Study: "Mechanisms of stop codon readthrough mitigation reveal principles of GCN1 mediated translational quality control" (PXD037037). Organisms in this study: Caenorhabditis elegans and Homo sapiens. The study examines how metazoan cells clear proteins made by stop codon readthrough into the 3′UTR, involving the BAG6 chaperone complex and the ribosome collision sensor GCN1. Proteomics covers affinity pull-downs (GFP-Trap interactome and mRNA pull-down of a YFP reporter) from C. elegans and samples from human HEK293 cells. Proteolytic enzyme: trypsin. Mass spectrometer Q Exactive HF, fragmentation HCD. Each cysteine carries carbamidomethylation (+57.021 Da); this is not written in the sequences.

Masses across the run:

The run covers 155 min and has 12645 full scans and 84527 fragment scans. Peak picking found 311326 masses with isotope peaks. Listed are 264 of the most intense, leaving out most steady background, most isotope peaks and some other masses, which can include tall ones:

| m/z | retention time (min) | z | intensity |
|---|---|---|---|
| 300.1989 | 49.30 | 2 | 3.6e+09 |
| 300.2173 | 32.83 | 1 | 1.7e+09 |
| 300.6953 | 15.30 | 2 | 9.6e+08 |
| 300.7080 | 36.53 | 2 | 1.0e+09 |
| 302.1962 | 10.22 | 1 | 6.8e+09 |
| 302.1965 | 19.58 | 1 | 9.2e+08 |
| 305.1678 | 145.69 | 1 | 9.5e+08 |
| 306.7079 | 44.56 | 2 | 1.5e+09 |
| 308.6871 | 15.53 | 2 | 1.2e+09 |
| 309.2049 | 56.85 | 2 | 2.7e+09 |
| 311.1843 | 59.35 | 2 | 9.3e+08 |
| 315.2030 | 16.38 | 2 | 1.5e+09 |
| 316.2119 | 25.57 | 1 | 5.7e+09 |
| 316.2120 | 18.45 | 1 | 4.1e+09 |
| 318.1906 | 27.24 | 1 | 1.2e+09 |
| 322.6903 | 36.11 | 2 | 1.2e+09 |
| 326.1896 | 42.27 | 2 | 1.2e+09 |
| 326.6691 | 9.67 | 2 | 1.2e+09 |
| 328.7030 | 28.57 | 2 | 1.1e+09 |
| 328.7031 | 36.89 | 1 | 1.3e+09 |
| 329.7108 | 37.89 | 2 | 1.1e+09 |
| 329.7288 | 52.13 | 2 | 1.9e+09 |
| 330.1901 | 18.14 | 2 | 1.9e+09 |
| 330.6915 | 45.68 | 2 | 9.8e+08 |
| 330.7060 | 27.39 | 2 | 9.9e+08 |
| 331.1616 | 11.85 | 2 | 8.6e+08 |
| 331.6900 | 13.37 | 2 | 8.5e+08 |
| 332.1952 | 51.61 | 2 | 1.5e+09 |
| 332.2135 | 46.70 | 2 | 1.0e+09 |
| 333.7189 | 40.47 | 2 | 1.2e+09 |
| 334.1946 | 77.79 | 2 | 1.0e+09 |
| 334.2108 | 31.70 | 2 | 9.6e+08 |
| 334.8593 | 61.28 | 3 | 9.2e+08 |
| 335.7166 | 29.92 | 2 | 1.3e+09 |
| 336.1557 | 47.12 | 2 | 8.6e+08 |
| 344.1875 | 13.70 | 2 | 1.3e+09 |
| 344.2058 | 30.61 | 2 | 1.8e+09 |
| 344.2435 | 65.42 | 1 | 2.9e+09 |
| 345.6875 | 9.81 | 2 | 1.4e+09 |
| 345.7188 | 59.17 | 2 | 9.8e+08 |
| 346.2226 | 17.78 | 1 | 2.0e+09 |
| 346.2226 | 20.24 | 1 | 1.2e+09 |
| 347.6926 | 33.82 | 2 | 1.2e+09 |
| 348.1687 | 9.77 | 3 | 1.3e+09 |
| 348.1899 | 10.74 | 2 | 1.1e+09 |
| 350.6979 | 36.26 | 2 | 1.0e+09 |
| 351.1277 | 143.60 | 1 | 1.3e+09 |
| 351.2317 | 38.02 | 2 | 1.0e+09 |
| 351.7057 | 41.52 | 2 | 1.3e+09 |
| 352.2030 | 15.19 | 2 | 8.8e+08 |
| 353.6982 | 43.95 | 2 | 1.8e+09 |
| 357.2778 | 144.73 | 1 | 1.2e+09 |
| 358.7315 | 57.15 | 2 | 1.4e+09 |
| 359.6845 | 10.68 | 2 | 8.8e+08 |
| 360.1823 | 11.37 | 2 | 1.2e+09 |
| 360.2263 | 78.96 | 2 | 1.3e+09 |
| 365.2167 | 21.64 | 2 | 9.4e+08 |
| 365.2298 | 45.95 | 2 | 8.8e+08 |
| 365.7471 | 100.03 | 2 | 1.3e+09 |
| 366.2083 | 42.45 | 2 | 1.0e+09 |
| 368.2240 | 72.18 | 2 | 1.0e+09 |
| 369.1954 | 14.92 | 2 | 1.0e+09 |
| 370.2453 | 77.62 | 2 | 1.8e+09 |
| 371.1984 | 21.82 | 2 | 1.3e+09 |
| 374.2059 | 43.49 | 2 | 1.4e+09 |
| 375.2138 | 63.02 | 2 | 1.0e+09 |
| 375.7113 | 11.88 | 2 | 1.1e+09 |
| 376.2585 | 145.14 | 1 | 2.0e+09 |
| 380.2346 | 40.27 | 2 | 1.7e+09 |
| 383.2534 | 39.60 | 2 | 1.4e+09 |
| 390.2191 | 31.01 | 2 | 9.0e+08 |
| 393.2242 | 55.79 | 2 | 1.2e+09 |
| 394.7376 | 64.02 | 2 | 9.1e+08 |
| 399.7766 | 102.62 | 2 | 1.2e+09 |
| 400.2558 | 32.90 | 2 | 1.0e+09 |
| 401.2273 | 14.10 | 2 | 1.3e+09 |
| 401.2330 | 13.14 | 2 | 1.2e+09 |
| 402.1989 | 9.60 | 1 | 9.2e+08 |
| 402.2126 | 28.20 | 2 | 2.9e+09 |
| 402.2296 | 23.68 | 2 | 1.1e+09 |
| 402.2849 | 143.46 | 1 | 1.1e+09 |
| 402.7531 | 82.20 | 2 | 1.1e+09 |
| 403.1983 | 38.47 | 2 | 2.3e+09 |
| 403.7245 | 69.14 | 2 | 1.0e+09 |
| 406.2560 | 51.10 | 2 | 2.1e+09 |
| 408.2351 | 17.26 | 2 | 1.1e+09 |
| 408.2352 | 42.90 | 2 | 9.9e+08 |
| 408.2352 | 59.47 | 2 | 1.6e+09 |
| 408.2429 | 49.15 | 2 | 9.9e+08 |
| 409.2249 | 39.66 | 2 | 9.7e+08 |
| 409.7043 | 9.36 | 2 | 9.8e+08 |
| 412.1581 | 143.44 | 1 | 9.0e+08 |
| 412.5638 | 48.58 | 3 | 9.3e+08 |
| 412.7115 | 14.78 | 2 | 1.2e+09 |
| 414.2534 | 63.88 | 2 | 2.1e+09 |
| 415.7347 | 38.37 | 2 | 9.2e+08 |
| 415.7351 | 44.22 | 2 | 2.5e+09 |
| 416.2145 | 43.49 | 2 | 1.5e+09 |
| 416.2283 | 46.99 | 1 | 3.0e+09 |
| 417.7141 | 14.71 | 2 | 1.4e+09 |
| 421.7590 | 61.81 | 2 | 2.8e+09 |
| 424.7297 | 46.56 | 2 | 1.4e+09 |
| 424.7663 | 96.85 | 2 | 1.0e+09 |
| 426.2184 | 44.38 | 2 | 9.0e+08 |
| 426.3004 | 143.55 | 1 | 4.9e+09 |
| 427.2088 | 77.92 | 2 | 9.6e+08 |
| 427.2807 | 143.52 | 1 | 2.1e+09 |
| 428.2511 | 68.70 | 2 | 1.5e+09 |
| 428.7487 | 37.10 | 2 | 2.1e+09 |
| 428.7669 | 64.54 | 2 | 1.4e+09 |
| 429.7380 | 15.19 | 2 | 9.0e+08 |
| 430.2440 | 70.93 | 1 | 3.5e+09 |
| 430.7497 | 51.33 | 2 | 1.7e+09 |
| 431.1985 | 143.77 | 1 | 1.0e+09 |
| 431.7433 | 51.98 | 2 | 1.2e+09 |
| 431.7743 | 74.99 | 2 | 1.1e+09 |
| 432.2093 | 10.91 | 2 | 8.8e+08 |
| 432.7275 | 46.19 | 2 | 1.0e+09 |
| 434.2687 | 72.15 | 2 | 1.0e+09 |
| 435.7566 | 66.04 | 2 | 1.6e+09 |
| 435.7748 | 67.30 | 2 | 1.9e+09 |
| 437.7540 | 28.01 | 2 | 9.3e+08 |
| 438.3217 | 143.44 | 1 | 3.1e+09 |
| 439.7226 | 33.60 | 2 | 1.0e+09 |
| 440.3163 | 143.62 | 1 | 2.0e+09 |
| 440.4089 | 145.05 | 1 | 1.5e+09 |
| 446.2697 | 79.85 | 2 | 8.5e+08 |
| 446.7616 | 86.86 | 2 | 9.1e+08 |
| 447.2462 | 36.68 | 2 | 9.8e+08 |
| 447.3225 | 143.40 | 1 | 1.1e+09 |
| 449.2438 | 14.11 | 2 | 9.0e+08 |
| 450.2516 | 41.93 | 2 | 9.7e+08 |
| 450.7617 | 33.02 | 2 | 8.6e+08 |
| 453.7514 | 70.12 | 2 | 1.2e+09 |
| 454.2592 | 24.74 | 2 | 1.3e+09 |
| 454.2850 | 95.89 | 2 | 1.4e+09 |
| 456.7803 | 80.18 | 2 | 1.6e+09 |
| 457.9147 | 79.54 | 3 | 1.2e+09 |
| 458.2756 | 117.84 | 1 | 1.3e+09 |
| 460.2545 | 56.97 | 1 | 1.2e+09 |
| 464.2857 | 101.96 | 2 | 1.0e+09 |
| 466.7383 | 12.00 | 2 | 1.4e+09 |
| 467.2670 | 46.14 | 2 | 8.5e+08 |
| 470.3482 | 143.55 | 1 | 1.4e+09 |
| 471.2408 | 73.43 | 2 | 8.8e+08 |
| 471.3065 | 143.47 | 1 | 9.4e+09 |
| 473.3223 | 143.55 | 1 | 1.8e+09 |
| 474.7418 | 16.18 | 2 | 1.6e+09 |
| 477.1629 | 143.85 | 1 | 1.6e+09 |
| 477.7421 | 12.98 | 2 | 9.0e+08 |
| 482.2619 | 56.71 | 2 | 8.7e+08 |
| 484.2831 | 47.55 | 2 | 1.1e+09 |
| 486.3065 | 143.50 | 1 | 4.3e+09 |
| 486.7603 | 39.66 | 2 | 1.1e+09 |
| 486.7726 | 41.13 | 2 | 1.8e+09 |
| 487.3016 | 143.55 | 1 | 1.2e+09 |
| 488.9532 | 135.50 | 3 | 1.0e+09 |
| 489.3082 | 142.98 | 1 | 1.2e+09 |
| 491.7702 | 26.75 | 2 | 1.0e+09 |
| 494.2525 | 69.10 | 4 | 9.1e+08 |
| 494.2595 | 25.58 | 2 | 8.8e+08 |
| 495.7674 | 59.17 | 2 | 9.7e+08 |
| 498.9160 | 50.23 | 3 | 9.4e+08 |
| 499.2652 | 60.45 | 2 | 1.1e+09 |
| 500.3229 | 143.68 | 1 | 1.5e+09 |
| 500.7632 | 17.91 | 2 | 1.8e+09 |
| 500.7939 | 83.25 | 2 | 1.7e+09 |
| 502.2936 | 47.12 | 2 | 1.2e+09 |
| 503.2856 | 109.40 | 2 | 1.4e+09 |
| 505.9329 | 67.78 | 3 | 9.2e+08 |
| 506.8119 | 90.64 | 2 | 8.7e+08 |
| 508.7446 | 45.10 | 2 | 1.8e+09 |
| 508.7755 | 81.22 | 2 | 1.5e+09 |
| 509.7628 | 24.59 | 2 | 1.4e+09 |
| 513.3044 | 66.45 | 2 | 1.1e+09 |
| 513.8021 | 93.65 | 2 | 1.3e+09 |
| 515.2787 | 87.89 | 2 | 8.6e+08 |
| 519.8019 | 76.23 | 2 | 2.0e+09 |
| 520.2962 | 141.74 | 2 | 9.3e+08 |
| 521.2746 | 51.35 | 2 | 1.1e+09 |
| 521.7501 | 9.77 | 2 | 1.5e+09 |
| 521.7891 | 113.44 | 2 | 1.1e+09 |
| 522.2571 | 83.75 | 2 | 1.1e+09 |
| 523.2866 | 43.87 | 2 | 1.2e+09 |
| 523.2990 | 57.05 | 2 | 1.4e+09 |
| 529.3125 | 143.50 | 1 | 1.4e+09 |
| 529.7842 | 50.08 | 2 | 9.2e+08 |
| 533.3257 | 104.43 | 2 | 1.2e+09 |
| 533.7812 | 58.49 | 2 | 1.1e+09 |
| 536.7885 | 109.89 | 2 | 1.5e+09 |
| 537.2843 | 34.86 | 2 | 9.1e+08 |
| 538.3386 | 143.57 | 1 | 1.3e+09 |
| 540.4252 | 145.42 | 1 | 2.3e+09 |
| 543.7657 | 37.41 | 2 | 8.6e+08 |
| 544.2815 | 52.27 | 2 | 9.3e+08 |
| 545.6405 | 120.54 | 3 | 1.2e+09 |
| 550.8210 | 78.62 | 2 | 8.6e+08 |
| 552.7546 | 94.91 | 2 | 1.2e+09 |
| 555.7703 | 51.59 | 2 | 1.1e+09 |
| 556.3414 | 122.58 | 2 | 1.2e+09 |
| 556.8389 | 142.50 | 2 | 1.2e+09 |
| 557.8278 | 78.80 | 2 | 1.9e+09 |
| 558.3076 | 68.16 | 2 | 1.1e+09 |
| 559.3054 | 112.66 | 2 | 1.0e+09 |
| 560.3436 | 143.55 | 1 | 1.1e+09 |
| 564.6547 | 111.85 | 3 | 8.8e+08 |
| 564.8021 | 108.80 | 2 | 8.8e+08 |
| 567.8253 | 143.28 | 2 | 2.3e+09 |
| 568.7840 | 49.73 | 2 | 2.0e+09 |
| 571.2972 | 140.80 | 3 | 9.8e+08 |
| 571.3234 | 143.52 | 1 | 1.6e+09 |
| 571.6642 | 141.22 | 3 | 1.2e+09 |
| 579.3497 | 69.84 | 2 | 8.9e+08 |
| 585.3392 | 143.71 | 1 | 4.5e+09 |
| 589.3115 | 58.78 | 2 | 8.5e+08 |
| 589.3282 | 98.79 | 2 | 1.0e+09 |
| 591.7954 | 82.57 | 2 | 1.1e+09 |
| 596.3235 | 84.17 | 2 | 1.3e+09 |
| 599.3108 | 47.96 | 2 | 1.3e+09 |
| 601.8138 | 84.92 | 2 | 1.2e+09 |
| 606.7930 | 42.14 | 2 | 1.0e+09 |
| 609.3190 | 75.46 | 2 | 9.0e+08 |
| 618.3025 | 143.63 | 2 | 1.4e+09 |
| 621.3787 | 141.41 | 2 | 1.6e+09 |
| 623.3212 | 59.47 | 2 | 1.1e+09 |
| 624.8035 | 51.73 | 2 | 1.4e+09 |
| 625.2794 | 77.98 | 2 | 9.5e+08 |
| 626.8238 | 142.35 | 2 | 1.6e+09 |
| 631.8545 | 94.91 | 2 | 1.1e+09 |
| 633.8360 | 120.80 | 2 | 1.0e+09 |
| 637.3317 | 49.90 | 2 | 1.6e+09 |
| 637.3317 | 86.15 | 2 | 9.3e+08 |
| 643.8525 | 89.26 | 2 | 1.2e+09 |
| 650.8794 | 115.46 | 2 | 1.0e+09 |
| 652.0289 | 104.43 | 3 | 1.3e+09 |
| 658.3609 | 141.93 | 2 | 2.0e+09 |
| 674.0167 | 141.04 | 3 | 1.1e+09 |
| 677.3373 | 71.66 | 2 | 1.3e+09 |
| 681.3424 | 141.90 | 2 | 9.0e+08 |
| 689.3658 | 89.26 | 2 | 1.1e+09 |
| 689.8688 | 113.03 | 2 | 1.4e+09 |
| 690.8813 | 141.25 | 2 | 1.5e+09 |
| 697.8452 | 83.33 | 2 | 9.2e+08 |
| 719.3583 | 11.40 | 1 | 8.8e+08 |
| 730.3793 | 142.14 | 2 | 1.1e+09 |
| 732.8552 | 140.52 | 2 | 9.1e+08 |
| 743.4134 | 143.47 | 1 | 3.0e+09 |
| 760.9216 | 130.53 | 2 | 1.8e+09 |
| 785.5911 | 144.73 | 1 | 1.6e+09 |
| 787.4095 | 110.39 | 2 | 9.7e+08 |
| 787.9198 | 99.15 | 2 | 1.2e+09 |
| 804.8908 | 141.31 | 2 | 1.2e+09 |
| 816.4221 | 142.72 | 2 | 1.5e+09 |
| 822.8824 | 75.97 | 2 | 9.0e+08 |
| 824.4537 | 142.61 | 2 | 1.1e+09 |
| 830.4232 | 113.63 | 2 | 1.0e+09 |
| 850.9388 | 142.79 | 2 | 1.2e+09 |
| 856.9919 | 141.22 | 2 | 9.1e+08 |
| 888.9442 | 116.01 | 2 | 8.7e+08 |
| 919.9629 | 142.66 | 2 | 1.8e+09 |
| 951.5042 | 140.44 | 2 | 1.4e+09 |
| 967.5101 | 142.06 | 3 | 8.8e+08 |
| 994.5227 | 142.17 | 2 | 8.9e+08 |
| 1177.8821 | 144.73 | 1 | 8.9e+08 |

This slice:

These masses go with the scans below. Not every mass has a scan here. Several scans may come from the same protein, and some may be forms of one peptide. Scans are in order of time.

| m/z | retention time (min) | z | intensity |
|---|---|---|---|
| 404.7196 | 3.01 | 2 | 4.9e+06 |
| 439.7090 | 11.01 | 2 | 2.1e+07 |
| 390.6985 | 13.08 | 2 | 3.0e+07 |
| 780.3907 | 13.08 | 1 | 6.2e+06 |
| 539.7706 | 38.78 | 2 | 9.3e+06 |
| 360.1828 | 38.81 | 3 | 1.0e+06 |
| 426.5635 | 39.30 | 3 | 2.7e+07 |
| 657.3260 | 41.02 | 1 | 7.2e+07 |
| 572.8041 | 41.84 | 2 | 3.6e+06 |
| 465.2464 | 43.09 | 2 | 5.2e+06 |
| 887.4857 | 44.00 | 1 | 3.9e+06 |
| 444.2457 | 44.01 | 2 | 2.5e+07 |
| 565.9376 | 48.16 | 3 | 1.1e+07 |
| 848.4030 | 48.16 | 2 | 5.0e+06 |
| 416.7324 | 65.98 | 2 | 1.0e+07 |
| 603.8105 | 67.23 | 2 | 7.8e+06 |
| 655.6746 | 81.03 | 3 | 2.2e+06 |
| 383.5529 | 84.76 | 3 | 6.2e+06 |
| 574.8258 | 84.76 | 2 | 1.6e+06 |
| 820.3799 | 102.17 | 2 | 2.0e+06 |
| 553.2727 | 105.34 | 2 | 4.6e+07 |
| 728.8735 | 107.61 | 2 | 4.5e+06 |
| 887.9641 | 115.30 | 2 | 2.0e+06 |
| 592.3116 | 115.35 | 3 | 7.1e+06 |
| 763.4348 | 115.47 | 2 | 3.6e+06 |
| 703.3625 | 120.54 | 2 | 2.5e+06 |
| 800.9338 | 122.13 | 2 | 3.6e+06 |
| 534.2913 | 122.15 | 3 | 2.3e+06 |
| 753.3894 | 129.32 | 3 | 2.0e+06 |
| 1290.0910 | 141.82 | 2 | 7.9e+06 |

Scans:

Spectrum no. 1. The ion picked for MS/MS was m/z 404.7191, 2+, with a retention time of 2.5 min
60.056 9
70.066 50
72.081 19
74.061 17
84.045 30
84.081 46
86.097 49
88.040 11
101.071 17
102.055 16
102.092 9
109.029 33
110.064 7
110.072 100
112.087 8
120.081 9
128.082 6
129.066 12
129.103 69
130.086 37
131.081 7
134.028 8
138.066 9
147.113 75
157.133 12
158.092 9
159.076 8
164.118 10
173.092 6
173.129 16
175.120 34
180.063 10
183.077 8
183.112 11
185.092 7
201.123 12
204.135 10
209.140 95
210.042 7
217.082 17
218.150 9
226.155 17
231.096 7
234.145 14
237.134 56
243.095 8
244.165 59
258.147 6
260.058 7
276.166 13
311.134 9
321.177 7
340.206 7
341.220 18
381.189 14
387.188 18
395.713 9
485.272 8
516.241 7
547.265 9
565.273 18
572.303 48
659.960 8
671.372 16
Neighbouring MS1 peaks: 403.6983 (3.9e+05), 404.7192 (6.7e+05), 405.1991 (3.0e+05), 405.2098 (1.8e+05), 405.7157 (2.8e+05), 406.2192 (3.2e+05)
Putative IDs: {"HVSGPSPK": 0.99}
Source protein: vesicle-fusing ATPase (vps-4, Q9BL83)
Marked peaks: 70.066 = imm. P, 72.081 = imm. V, 84.081 = imm. K-NH3, 110.072 = imm. H, 129.103 = y1-H2O, 130.086 = y1-NH3, 147.113 = y1, 185.092 = internal PS, 209.140 = a2, 226.155 = y2-H2O, 237.134 = b2, 244.165 = y2, 381.189 = b4, 395.713 = p-H2O²⁺, 485.272 = y5, 547.265 = b6-H2O, 565.273 = b6, 572.303 = y6, 671.372 = y7

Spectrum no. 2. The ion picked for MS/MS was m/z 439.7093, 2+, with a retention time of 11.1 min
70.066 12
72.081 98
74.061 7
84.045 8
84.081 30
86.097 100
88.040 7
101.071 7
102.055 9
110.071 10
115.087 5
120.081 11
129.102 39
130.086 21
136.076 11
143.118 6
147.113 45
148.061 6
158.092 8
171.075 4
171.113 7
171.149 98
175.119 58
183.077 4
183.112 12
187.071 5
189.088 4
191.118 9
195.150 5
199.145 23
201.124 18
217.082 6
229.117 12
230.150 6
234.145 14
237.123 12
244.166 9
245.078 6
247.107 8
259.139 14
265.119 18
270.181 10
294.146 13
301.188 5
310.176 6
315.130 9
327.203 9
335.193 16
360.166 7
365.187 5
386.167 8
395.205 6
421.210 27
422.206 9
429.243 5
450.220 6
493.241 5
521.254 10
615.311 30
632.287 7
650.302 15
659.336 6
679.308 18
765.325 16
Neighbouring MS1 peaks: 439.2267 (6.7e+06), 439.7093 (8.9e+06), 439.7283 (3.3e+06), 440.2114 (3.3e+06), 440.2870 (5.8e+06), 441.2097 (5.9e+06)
Putative IDs: {"LDEADTSK": 0.99}
Source protein: Transmembrane protein 120 homolog (tmem-120, O76687)
Marked peaks: 74.061 = imm. T, 84.045 = imm. E-H2O, 84.081 = imm. K-NH3, 86.097 = imm. L/I, 88.040 = imm. D, 102.055 = imm. E, 129.102 = y1-H2O, 130.086 = y1-NH3, 147.113 = y1, 201.124 = a2, 229.117 = b2, 234.145 = y2, 335.193 = y3, 450.220 = y4, 521.254 = y5, 632.287 = y6-H2O, 650.302 = y6, 765.325 = y7

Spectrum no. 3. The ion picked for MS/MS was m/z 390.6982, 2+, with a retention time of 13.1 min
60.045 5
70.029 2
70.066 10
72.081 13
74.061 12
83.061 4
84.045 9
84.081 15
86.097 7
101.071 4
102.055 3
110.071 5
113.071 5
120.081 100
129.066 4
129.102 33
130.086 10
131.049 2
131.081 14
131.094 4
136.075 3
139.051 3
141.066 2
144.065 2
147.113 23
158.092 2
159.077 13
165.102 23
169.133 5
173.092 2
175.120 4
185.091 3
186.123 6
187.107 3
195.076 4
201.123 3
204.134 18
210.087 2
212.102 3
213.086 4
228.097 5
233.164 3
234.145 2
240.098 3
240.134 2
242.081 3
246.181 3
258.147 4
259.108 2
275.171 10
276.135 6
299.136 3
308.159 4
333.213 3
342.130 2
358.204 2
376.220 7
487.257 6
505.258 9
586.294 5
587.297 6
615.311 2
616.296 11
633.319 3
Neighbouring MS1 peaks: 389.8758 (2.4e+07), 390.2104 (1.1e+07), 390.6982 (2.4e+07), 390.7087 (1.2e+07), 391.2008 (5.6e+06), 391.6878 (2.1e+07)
Putative IDs: {"FQETAGK": 0.98}
Source protein: Transmembrane protein 120 homolog (tmem-120, O76687)
Marked peaks: 74.061 = imm. T, 84.045 = imm. E-H2O, 84.081 = imm. K-NH3, 101.071 = imm. Q, 102.055 = imm. E, 120.081 = imm. F, 129.066 = internal AG, 129.102 = y1-H2O, 130.086 = y1-NH3, 147.113 = y1, 173.092 = internal TA, 186.123 = y2-H2O, 187.107 = y2-NH3, 204.134 = y2, 258.147 = y3-NH3, 259.108 = b2-NH3, 275.171 = y3, 276.135 = b2, 308.159 = y6-H2O²⁺, 376.220 = y4, 487.257 = y5-H2O, 505.258 = y5, 615.311 = y6-H2O, 616.296 = y6-NH3, 633.319 = y6

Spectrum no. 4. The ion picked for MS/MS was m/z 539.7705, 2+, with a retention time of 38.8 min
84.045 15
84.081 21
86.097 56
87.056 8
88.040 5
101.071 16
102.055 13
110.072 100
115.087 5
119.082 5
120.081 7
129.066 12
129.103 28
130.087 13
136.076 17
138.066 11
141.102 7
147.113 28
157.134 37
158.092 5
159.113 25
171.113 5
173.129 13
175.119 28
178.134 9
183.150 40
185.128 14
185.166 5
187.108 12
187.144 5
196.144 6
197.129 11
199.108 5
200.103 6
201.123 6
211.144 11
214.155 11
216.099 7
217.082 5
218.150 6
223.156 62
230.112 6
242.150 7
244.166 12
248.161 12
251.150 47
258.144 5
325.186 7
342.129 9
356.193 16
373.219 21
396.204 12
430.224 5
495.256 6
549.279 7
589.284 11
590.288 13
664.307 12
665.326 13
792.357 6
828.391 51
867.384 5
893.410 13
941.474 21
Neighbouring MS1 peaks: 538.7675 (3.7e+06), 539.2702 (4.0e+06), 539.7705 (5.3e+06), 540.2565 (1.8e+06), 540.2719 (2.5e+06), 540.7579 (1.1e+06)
Putative IDs: {"HLYYEPTR": 0.99}
Source protein: FERM domain-containing protein (frm-4, H2KYZ7)
Marked peaks: 84.045 = imm. E-H2O, 86.097 = imm. L/I, 102.055 = imm. E, 110.072 = imm. H, 136.076 = imm. Y, 158.092 = y1-NH3, 171.113 = internal PT-CO, 175.119 = y1, 199.108 = internal PT, 223.156 = a2, 251.150 = b2, 356.193 = y3-NH3, 373.219 = y3, 396.204 = b3-H2O, 665.326 = y5, 828.391 = y6, 941.474 = y7

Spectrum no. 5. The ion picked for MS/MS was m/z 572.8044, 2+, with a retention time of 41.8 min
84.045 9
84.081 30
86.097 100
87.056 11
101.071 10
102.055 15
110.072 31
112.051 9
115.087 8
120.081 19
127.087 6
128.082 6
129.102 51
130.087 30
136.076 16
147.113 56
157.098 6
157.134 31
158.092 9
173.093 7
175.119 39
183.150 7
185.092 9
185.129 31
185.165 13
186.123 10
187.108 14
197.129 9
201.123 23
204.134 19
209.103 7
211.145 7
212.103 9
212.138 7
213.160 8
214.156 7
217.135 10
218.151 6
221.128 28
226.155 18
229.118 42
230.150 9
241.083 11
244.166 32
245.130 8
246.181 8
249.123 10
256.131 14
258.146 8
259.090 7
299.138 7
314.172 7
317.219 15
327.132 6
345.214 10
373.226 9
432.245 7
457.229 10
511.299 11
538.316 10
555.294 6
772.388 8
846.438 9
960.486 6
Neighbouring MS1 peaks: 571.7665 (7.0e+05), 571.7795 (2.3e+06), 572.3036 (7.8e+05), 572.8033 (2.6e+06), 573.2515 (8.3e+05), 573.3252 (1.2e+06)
Putative IDs: {"LANGGGSGVDLGK": 0.99}
Source protein: FERM domain-containing protein (frm-4, H2KYZ7)
Marked peaks: 84.081 = imm. K-NH3, 86.097 = imm. L/I, 87.056 = imm. N, 129.102 = y1-H2O, 130.087 = y1-NH3, 147.113 = y1, 157.134 = a2, 185.129 = b2, 186.123 = y2-H2O, 187.108 = y2-NH3, 204.134 = y2, 317.219 = y3, 432.245 = y4, 772.388 = y9-NH3, 846.438 = y10

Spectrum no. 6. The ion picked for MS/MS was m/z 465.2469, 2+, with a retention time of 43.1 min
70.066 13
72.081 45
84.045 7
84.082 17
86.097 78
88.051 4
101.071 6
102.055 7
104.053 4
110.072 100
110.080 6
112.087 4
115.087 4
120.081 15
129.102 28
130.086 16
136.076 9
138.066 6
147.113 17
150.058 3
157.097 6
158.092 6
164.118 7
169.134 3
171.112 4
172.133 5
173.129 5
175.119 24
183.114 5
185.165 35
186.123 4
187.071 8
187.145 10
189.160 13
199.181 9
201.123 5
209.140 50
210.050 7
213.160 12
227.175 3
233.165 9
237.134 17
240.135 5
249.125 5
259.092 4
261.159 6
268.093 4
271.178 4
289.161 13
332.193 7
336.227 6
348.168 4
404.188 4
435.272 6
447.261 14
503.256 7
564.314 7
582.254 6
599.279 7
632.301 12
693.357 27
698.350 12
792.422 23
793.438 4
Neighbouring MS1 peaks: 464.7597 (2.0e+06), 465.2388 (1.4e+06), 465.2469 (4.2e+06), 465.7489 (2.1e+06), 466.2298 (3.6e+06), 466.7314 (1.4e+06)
Putative IDs: {"HVEEFLR": 0.99}
Source protein: Nucleolar GTP-binding protein 2 (ngp-1, Q9XXN4)
Marked peaks: 72.081 = imm. V, 84.045 = imm. E-H2O, 86.097 = imm. L/I, 102.055 = imm. E, 110.072 = imm. H, 112.087 = imm. R-NH3, 120.081 = imm. F, 158.092 = y1-NH3, 175.119 = y1, 209.140 = a2, 233.165 = internal FL-CO, 237.134 = b2, 259.092 = internal EE, 261.159 = internal FL, 271.178 = y2-NH3, 348.168 = b3-H2O, 435.272 = y3, 564.314 = y4, 693.357 = y5, 792.422 = y6

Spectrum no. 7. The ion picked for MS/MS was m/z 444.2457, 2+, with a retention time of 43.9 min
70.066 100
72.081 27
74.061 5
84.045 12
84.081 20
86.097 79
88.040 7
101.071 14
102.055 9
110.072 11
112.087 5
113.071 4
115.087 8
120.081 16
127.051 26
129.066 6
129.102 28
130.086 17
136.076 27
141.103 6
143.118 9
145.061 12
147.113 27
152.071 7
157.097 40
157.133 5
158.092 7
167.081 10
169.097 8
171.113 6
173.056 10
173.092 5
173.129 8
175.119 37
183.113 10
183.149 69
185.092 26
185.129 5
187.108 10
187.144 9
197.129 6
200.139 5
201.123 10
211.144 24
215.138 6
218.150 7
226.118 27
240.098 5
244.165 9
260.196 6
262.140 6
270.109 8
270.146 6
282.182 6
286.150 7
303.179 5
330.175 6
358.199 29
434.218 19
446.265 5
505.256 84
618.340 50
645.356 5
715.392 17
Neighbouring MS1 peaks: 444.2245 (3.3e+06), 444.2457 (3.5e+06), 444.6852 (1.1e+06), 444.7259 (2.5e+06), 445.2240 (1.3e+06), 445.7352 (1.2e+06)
Putative IDs: {"TAPIAGETK": 0.98}
Source protein: Nucleolar GTP-binding protein 2 (ngp-1, Q9XXN4)
Marked peaks: 70.066 = imm. P, 74.061 = a1, 84.045 = imm. E-H2O, 84.081 = imm. K-NH3, 86.097 = imm. L/I, 102.055 = imm. E, 129.102 = y1-H2O, 130.086 = y1-NH3, 147.113 = y1, 173.092 = b2, 270.146 = b3, 358.199 = y7²⁺, 434.218 = y4, 505.256 = y5, 618.340 = y6, 715.392 = y7

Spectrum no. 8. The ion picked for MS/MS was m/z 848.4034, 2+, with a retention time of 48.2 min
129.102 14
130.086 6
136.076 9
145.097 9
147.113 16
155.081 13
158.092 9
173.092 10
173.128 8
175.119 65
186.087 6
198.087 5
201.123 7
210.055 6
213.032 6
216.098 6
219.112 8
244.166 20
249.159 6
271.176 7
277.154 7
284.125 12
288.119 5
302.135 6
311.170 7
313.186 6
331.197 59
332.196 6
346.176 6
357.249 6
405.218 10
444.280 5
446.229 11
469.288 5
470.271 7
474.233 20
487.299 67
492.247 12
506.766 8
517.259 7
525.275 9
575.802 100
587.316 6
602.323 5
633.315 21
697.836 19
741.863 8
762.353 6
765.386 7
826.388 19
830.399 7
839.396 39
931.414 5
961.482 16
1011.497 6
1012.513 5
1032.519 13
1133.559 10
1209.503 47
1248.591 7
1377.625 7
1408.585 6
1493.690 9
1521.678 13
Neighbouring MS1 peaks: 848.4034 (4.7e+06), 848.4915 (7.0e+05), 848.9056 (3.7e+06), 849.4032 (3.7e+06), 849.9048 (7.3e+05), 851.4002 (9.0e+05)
Putative IDs: {"ATEEDTAGRYDQALR": 0.99}
Source protein: vesicle-fusing ATPase (vps-4, Q9BL83)
Marked peaks: 136.076 = imm. Y, 145.097 = a2, 155.081 = b2-H2O, 158.092 = y1-NH3, 173.092 = b2, 175.119 = y1, 271.176 = y2-NH3, 284.125 = b3-H2O, 288.119 = internal DTA, 302.135 = b3, 313.186 = internal QAL, 469.288 = y4-H2O, 470.271 = y4-NH3, 487.299 = y4, 525.275 = y9²⁺, 575.802 = y10²⁺, 602.323 = y5, 633.315 = y11²⁺, 697.836 = y12²⁺, 762.353 = y13²⁺, 765.386 = y6, 839.396 = p-H2O²⁺, 931.414 = b9, 961.482 = y8-NH3, 1032.519 = y9-NH3, 1133.559 = y10-NH3, 1209.503 = b11, 1248.591 = y11-NH3, 1377.625 = y12-NH3, 1408.585 = b13, 1493.690 = a14, 1521.678 = b14

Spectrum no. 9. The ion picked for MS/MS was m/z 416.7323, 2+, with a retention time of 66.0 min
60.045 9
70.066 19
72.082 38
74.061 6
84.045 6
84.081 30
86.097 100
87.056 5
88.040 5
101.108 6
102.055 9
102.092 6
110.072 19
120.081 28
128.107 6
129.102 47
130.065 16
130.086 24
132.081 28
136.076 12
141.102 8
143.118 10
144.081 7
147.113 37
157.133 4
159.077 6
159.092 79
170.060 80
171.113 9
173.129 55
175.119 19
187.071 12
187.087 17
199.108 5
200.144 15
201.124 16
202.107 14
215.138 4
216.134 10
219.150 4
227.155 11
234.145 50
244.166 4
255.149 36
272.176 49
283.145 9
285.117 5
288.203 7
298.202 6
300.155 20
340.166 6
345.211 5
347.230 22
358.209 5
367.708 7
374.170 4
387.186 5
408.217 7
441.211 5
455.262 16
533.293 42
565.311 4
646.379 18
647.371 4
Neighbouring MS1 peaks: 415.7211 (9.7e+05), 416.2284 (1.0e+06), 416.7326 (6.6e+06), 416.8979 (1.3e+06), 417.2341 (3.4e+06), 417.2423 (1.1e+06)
Putative IDs: {"WIGELSK": 0.95}
Source protein: Nucleolar GTP-binding protein 2 (ngp-1, Q9XXN4)
Marked peaks: 60.045 = imm. S, 84.045 = imm. E-H2O, 84.081 = imm. K-NH3, 86.097 = imm. L/I, 101.108 = imm. K, 102.055 = imm. E, 129.102 = y1-H2O, 130.086 = y1-NH3, 147.113 = y1, 159.092 = imm. W, 216.134 = y2-H2O, 234.145 = y2, 272.176 = a2, 300.155 = internal IGE, 347.230 = y3, 387.186 = internal GELS, 408.217 = p-NH3²⁺, 533.293 = y5, 646.379 = y6

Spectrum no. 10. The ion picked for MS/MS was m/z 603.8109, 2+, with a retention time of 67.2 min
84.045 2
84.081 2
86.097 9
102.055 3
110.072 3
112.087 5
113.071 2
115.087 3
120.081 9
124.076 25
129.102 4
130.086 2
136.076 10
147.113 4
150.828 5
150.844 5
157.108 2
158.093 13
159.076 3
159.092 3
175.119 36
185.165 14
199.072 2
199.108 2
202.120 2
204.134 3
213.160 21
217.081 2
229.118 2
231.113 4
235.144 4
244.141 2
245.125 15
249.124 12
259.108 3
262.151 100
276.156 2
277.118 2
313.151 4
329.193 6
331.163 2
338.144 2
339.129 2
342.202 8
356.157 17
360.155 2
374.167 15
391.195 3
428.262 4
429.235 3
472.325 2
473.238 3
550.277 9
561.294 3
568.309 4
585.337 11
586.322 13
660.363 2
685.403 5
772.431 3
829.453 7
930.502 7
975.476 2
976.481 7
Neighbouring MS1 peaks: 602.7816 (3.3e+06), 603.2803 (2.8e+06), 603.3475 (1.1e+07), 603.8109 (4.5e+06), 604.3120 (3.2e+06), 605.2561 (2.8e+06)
Putative IDs: {"EFTGSGSIVGPR": 0.99}
Source protein: Collagen alpha-2(IV) chain (let-2, P17140)
Marked peaks: 84.045 = imm. E-H2O, 86.097 = imm. L/I, 102.055 = a1, 112.087 = imm. R-NH3, 120.081 = imm. F, 157.108 = y1-H2O, 158.093 = y1-NH3, 175.119 = y1, 249.124 = a2, 259.108 = b2-H2O, 277.118 = b2, 329.193 = y3, 360.155 = b3-H2O, 428.262 = y4, 685.403 = y7, 772.431 = y8, 829.453 = y9, 930.502 = y10

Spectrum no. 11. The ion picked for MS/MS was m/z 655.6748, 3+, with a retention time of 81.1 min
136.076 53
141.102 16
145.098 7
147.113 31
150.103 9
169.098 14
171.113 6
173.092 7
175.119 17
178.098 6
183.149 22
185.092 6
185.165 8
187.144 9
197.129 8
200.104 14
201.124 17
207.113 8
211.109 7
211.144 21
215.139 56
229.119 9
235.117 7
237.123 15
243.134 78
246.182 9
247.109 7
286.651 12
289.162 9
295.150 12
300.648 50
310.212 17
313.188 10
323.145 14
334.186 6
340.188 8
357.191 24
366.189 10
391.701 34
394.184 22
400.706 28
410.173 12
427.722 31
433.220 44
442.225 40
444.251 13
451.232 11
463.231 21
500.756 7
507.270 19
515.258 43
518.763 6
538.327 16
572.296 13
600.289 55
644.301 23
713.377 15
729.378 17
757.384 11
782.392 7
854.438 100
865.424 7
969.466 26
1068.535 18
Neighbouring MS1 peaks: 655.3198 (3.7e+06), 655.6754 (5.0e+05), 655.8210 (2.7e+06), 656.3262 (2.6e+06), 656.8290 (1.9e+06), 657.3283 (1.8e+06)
Putative IDs: {"AGGHALPCVVDVRDEAAVK isolated at M+1": 0.75}
Source protein: Hydroxysteroid dehydrogenase-like protein 2 (dhs-18, Q18639), if the peptide is right
Marked peaks: 147.113 = y1, 246.182 = y2, 295.150 = a4, 323.145 = b4, 366.189 = a5, 394.184 = b5, 444.251 = y8²⁺, 507.270 = b6, 729.378 = y13²⁺

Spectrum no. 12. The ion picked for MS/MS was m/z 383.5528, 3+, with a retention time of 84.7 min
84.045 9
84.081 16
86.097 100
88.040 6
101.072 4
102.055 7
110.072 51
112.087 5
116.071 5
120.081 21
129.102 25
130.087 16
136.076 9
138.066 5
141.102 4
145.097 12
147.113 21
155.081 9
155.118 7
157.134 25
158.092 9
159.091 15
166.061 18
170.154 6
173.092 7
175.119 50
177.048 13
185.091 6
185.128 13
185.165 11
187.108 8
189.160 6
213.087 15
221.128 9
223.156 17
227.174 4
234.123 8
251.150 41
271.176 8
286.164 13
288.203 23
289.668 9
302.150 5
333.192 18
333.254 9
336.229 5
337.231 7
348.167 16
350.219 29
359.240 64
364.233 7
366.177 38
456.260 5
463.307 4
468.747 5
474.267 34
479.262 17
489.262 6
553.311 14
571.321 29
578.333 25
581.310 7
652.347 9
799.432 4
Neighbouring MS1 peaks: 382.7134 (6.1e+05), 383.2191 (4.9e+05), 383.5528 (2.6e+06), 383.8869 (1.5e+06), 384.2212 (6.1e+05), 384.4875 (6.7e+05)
Putative IDs: {"VIHLDPDALR": 0.99}
Source protein: Ribosomal RNA-processing protein 7 homolog (ZC434.4, Q23314)
Marked peaks: 86.097 = imm. L/I, 88.040 = imm. D, 110.072 = imm. H, 112.087 = imm. R-NH3, 157.134 = internal AL-CO, 158.092 = y1-NH3, 175.119 = y1, 185.091 = internal DP-CO, 185.128 = internal AL, 185.165 = a2, 213.087 = internal DP, 223.156 = internal IH-CO, 251.150 = internal IH, 271.176 = y2-NH3, 286.164 = y5²⁺, 288.203 = y2, 289.668 = b5²⁺, 350.219 = b3, 359.240 = y3, 364.233 = internal IHL, 366.177 = internal HLD, 456.260 = y4-H2O, 463.307 = b4, 468.747 = y8²⁺, 474.267 = y4, 479.262 = internal IHLD, 553.311 = y5-H2O, 571.321 = y5, 578.333 = b5, 799.432 = y7

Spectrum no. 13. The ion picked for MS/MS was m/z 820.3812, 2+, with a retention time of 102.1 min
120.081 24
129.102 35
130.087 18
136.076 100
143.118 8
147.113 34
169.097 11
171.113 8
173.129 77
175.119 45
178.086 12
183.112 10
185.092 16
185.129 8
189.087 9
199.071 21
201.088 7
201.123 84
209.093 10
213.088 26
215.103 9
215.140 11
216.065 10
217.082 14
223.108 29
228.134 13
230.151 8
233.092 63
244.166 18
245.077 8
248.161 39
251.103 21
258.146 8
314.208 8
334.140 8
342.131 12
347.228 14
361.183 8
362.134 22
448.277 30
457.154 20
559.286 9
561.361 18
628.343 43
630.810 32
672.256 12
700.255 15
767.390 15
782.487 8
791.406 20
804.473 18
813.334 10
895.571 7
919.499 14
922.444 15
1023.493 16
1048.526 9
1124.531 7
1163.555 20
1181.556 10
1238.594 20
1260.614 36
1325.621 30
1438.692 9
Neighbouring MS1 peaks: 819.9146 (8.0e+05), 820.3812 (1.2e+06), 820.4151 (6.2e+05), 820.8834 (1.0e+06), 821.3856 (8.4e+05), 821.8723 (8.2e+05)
Putative IDs: {"YSEPDEDGWITVTK": 0.99}
Source protein: Ribosomal RNA-processing protein 7 homolog (ZC434.4, Q23314)
Marked peaks: 129.102 = y1-H2O, 130.087 = y1-NH3, 136.076 = imm. Y, 147.113 = y1, 223.108 = a2, 230.151 = y2-H2O, 233.092 = b2-H2O, 248.161 = y2, 251.103 = b2, 314.208 = internal ITV, 342.131 = internal EPD, 347.228 = y3, 362.134 = b3-H2O, 448.277 = y4, 457.154 = internal PDED, 561.361 = y5, 630.810 = y11²⁺, 700.255 = internal PDEDGW, 1048.526 = y9, 1163.555 = y10, 1260.614 = y11

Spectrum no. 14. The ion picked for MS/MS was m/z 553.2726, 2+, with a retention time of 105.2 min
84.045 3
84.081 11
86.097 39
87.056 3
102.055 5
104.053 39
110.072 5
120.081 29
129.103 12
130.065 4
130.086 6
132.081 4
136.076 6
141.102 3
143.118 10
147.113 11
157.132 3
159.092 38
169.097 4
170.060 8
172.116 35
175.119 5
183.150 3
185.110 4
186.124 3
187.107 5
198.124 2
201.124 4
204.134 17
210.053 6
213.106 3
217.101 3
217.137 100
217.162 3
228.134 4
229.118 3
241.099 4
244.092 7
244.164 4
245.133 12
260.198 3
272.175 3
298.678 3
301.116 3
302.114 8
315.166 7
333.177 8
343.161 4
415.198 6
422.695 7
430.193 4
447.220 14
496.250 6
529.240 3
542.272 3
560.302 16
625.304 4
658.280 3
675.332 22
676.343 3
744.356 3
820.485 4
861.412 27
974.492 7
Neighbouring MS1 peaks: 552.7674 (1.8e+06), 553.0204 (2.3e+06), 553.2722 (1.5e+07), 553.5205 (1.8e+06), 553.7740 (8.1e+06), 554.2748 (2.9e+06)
Putative IDs: no reliable match

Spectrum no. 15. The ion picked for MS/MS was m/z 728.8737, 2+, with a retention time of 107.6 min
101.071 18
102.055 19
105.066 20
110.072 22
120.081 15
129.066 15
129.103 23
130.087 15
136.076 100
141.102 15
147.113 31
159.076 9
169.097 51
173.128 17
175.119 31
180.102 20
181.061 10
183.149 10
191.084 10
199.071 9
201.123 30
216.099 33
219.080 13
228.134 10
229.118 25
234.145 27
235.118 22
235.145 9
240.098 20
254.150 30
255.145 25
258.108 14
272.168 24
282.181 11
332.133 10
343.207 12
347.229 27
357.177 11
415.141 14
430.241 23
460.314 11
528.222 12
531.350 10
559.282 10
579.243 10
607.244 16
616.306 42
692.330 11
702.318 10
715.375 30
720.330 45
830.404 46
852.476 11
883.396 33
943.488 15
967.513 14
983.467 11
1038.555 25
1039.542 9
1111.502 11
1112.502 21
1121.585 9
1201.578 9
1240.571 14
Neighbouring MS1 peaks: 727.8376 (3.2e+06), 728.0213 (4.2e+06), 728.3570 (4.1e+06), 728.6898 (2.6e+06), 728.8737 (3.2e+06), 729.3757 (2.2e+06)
Putative IDs: {"ASIM(+15.99)ADSAYAILSK": 0.99}
Source protein: Hydroxysteroid dehydrogenase-like protein 2 (dhs-18, Q18639)
Marked peaks: 129.103 = y1-H2O, 130.087 = y1-NH3, 136.076 = imm. Y, 147.113 = y1, 159.076 = b2, 234.145 = y2, 254.150 = b3-H2O, 347.229 = y3, 460.314 = y4, 531.350 = y5, 852.476 = y8, 967.513 = y9, 1038.555 = y10, 1121.585 = y11-CH4SO
Probable second peptide in the scan: HPDADALYVEQIDVGESAPR (3+, m/z 728.02): 175.119 = y1, 235.118 = b2, 343.207 = y3, 430.241 = y4, 559.282 = y5, 607.244 = b6, 616.306 = y6, 715.375 = y7, 720.330 = b7, 830.404 = y8, 883.396 = b8, 943.488 = y9, 1111.502 = b10

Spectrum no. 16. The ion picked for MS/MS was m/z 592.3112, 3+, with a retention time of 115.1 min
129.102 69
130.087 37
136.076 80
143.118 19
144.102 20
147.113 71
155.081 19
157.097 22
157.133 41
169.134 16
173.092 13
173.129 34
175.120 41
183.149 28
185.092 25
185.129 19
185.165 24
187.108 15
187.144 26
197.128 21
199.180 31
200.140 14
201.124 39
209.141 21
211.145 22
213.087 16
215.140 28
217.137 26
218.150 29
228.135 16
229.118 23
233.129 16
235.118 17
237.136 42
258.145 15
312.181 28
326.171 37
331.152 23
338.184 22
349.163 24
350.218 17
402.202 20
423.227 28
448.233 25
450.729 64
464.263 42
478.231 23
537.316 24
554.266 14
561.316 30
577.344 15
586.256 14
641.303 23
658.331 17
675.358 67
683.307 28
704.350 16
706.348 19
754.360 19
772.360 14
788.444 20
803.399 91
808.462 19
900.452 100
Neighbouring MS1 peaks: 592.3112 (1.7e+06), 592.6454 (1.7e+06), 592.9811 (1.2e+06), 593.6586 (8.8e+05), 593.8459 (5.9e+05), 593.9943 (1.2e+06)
Putative IDs: {"NPHVLNISPPLDMEAK": 0.99}
Source protein: Hydroxysteroid dehydrogenase-like protein 2 (dhs-18, Q18639)
Marked peaks: 129.102 = y1-H2O, 130.087 = y1-NH3, 147.113 = y1, 200.140 = y2-H2O, 201.124 = y2-NH3, 218.150 = y2, 326.171 = internal PLD, 331.152 = b3-H2O, 338.184 = b6²⁺, 349.163 = b3, 350.218 = internal HVL, 402.202 = y7²⁺, 423.227 = internal PPLD, 448.233 = b4, 450.729 = y8²⁺, 464.263 = internal HVLN, 478.231 = y4, 554.266 = internal PPLDM, 561.316 = b5, 586.256 = internal PLDME, 658.331 = b6-NH3, 675.358 = b6, 683.307 = internal PPLDME, 706.348 = y6, 788.444 = b7, 803.399 = y7, 900.452 = y8

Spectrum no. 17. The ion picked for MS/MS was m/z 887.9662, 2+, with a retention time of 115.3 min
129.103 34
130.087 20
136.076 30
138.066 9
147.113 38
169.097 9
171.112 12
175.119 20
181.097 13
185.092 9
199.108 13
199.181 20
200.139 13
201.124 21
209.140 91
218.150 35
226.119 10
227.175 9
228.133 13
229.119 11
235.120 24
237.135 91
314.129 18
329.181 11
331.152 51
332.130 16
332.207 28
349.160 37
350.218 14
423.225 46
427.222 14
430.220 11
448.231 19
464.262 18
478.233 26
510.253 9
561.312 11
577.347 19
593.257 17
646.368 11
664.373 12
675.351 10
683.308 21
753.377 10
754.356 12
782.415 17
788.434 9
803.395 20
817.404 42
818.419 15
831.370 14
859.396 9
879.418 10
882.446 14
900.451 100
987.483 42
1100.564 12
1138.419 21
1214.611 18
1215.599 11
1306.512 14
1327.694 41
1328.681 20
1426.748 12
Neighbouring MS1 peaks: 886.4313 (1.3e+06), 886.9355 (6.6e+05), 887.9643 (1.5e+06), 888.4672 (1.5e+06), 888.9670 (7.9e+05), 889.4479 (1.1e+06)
The same neutral mass as scan 16, in a different charge state and at about the same time. Recurring here: scan 16's b5, b6, b7, y1, y2, y4, y7 and y8.
Putative IDs: {"NPHVLNISPPLDMEAK": 0.99}
Source protein: Hydroxysteroid dehydrogenase-like protein 2 (dhs-18, Q18639)
Marked peaks: 129.103 = y1-H2O, 130.087 = y1-NH3, 147.113 = y1, 185.092 = internal SP, 200.139 = y2-H2O, 201.124 = y2-NH3, 209.140 = internal HV-CO, 218.150 = y2, 228.133 = internal LN, 229.119 = internal LD, 235.120 = internal PH, 237.135 = internal HV, 329.181 = y3-H2O, 331.152 = b3-H2O, 332.130 = b3-NH3, 349.160 = b3, 350.218 = internal HVL, 423.225 = internal PPLD, 430.220 = b4-H2O, 448.231 = b4, 464.262 = internal HVLN, 478.233 = y4, 561.312 = b5, 593.257 = y5, 675.351 = b6, 683.308 = internal PPLDME, 782.415 = y14²⁺, 788.434 = b7, 803.395 = y7, 882.446 = y8-H2O, 900.451 = y8, 987.483 = y9, 1100.564 = y10, 1214.611 = y11, 1327.694 = y12, 1426.748 = y13

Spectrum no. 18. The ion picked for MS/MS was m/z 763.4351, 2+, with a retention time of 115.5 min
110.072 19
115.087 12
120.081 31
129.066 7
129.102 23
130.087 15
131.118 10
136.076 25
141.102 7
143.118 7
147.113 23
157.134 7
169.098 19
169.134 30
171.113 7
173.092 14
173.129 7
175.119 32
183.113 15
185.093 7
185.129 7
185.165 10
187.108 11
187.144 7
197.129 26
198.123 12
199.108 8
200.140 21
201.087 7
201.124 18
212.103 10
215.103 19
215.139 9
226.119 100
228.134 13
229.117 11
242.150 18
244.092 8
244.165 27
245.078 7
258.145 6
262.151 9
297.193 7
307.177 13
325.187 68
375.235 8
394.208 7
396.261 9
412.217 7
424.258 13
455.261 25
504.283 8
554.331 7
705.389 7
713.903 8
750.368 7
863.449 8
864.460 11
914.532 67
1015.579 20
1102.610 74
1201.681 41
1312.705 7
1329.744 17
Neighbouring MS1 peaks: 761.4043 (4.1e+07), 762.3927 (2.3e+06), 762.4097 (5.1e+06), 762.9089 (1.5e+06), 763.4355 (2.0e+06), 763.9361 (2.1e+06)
Putative IDs: no peptide assigned

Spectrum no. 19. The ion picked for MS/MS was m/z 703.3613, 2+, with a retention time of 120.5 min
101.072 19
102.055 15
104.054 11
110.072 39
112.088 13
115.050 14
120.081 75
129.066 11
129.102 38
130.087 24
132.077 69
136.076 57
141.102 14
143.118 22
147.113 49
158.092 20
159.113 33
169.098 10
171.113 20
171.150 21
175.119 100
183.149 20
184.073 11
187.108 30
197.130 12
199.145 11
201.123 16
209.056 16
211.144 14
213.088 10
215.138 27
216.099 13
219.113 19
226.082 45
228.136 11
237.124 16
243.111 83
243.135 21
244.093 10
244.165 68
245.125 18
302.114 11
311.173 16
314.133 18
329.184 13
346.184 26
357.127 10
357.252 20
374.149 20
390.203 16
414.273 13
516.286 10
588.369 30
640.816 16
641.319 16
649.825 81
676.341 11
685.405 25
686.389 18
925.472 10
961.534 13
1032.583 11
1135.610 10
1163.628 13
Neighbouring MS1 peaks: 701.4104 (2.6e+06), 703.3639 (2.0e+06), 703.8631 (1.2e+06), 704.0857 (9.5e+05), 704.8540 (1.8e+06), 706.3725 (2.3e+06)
Putative IDs: {"NQMASQFLELPK": 0.99}
Source protein: WD_REPEATS_REGION domain-containing protein (snrp-40.2, O02097)
Marked peaks: 101.072 = imm. Q, 102.055 = imm. E, 104.054 = imm. M, 120.081 = imm. F, 129.102 = y1-H2O, 130.087 = y1-NH3, 147.113 = y1, 226.082 = b2-NH3, 243.111 = b2, 244.165 = y2, 357.127 = b3-NH3, 357.252 = y3, 374.149 = b3, 390.203 = internal FLE, 961.534 = y8, 1032.583 = y9, 1163.628 = y10

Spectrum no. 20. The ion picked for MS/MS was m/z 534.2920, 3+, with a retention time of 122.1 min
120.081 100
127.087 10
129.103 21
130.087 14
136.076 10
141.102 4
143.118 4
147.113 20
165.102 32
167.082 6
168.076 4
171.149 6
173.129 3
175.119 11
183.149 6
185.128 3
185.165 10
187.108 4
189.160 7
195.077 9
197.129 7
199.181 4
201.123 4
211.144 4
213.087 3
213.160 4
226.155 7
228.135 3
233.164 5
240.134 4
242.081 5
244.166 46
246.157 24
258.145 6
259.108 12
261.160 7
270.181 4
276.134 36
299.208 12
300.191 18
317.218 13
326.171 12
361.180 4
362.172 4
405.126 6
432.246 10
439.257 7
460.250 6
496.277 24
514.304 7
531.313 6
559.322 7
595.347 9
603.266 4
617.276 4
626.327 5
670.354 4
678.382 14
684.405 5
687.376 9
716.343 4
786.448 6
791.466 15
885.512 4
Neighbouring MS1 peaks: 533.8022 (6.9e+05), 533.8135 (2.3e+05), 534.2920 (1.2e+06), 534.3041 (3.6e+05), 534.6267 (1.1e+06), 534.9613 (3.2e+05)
Putative IDs: {"VIDSSDVVVQVVDAR": 0.99}
Source protein: Nucleolar GTP-binding protein 2 (ngp-1, Q9XXN4)
Marked peaks: 175.119 = y1, 185.165 = a2, 213.160 = b2, 246.157 = y2, 300.191 = a3, 361.180 = y3, 460.250 = y4, 559.322 = y5, 617.276 = b6, 670.354 = y6-NH3, 687.376 = y6, 716.343 = b7, 786.448 = y7, 885.512 = y8

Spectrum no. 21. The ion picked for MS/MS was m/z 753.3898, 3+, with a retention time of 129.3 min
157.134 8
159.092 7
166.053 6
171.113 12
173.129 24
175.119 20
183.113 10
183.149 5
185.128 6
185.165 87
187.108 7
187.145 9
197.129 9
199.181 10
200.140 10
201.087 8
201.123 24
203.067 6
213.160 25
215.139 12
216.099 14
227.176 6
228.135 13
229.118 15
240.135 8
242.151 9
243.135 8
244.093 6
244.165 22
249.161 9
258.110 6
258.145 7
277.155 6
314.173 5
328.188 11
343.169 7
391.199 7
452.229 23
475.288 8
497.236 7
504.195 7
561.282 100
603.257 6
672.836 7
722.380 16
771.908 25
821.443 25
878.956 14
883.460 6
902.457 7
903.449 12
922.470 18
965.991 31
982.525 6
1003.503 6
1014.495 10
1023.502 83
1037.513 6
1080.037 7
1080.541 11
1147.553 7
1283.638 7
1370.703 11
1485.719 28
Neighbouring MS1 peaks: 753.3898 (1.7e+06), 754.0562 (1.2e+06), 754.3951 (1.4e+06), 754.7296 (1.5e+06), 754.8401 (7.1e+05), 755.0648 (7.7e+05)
Against scan 20, the neutral mass is about 657.29 Da heavier. The peaks in common include that scan's b2 and y1. Moved by the same mass: scan 20's y2 to 903.449 (y8 here).
Putative IDs: {"VIDSSDVVVQVVDARDPMGTR": 0.99}
Source protein: Nucleolar GTP-binding protein 2 (ngp-1, Q9XXN4)
Marked peaks: 175.119 = y1, 185.165 = a2, 200.140 = internal VQ-CO, 201.123 = internal ID-CO, 203.067 = internal DS, 213.160 = b2, 228.135 = internal VQ, 229.118 = internal ID, 314.173 = internal DVV, 328.188 = b3, 452.229 = y8²⁺, 561.282 = y5, 672.836 = y12²⁺, 722.380 = y13²⁺, 771.908 = y14²⁺, 821.443 = y15²⁺, 878.956 = y16²⁺, 903.449 = y8, 922.470 = y17²⁺, 965.991 = y18²⁺, 1014.495 = y19-H2O²⁺, 1023.502 = y19²⁺, 1080.037 = y20²⁺, 1080.541 = y20²⁺ M+1

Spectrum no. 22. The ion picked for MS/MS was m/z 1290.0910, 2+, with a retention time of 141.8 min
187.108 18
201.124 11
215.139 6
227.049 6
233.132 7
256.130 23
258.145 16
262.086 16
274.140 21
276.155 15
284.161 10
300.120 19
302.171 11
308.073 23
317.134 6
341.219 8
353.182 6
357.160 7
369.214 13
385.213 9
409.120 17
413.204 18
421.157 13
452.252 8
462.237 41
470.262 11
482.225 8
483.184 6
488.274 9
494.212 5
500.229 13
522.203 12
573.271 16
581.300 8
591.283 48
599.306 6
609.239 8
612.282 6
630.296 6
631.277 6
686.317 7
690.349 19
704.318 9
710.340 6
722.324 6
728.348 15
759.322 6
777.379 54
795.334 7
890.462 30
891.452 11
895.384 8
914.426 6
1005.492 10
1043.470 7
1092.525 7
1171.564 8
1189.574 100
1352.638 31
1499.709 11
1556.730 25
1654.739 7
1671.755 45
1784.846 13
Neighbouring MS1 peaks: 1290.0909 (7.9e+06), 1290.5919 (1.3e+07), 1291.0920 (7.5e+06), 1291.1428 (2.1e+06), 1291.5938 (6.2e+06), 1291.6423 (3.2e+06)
Putative IDs: {"SVSLTCM(+15.99)IN(+0.98)GFYPSDISVEWEK": 0.99}
Marked peaks: 187.108 = b2, 201.124 = internal SL, 215.139 = internal LT, 256.130 = b3-H2O, 258.145 = y2-H2O, 262.086 = internal TC, 274.140 = b3, 276.155 = y2, 284.161 = internal SLT-H2O, 300.120 = internal PSD, 302.171 = internal SLT, 308.073 = internal CM(+15.99), 369.214 = b4-H2O, 409.120 = internal TCM(+15.99), 413.204 = internal PSDI, 421.157 = internal CM(+15.99)I, 462.237 = y3, 470.262 = b5-H2O, 488.274 = b5, 522.203 = internal LTCM(+15.99), 573.271 = y4-H2O, 591.283 = y4, 599.306 = internal PSDISV, 630.296 = b6-H2O, 690.349 = y5, 777.379 = y6, 795.334 = b7, 890.462 = y7, 1005.492 = y8, 1092.525 = y9, 1171.564 = y10-H2O, 1189.574 = y10, 1352.638 = y11, 1499.709 = y12, 1556.730 = y13, 1654.739 = y14-NH3, 1671.755 = y14, 1784.846 = y15

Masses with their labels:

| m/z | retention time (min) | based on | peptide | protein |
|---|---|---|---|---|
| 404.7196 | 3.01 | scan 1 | HVSGPSPK | vps-4 |
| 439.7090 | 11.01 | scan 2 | LDEADTSK | tmem-120 |
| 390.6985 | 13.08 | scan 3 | FQETAGK | tmem-120 |
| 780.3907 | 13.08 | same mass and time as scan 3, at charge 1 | FQETAGK | tmem-120 |
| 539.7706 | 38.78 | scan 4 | HLYYEPTR | frm-4 |
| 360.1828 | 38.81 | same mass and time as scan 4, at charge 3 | HLYYEPTR | frm-4 |
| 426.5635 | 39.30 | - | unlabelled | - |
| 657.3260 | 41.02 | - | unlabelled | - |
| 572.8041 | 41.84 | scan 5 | LANGGGSGVDLGK | frm-4 |
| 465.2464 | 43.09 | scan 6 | HVEEFLR | ngp-1 |
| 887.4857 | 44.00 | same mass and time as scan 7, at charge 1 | TAPIAGETK | ngp-1 |
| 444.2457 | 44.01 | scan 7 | TAPIAGETK | ngp-1 |
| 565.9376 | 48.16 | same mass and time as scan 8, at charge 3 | ATEEDTAGRYDQALR | vps-4 |
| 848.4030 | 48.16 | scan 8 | ATEEDTAGRYDQALR | vps-4 |
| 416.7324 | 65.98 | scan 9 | WIGELSK | ngp-1 |
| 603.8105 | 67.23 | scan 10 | EFTGSGSIVGPR | let-2 |
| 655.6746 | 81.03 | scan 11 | AGGHALPCVVDVRDEAAVK isolated at M+1 (uncertain) | dhs-18, if the peptide is right |
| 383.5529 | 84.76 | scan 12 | VIHLDPDALR | ZC434.4 |
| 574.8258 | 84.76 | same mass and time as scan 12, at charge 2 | VIHLDPDALR | ZC434.4 |
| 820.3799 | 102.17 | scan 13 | YSEPDEDGWITVTK | ZC434.4 |
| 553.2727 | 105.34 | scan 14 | unlabelled | - |
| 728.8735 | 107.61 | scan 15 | ASIM(+15.99)ADSAYAILSK | dhs-18 |
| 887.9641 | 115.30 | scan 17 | NPHVLNISPPLDMEAK | dhs-18 |
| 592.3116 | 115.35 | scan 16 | NPHVLNISPPLDMEAK | dhs-18 |
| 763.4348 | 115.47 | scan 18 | unlabelled | - |
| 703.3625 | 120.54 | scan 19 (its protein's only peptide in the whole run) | NQMASQFLELPK | snrp-40.2 (rests on one peptide) |
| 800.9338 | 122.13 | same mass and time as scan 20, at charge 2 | VIDSSDVVVQVVDAR | ngp-1 |
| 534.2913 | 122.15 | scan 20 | VIDSSDVVVQVVDAR | ngp-1 |
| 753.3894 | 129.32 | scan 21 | VIDSSDVVVQVVDARDPMGTR | ngp-1 |
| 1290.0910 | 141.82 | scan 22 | SVSLTCM(+15.99)IN(+0.98)GFYPSDISVEWEK | - |

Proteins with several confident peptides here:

- Scans 1 and 8: 2 peptides of vesicle-fusing ATPase (vps-4, Q9BL83). These scans cover residues 16-30 and 348-355 of its 430 residues.
- Scans 2 and 3: 2 peptides of Transmembrane protein 120 homolog (tmem-120, O76687). These scans cover residues 37-43 and 69-76 of its 384 residues.
- Scans 4 and 5: 2 peptides of FERM domain-containing protein (frm-4, H2KYZ7). These scans cover residues 557-569 and 650-657 of its 672 residues.
- Scans 6, 7, 9, 20 and 21: 5 peptides of Nucleolar GTP-binding protein 2 (ngp-1, Q9XXN4). These scans cover residues 228-248, 251-257, 283-289 and 353-361 of its 651 residues.
- Scans 12 and 13: 2 peptides of Ribosomal RNA-processing protein 7 homolog (ZC434.4, Q23314). These scans cover residues 20-29 and 186-199 of its 270 residues.
- Scans 15, 16 and 17: 2 peptides of Hydroxysteroid dehydrogenase-like protein 2 (dhs-18, Q18639). These scans cover residues 148-163 and 225-238 of its 293 residues. Scan 11 may belong here too.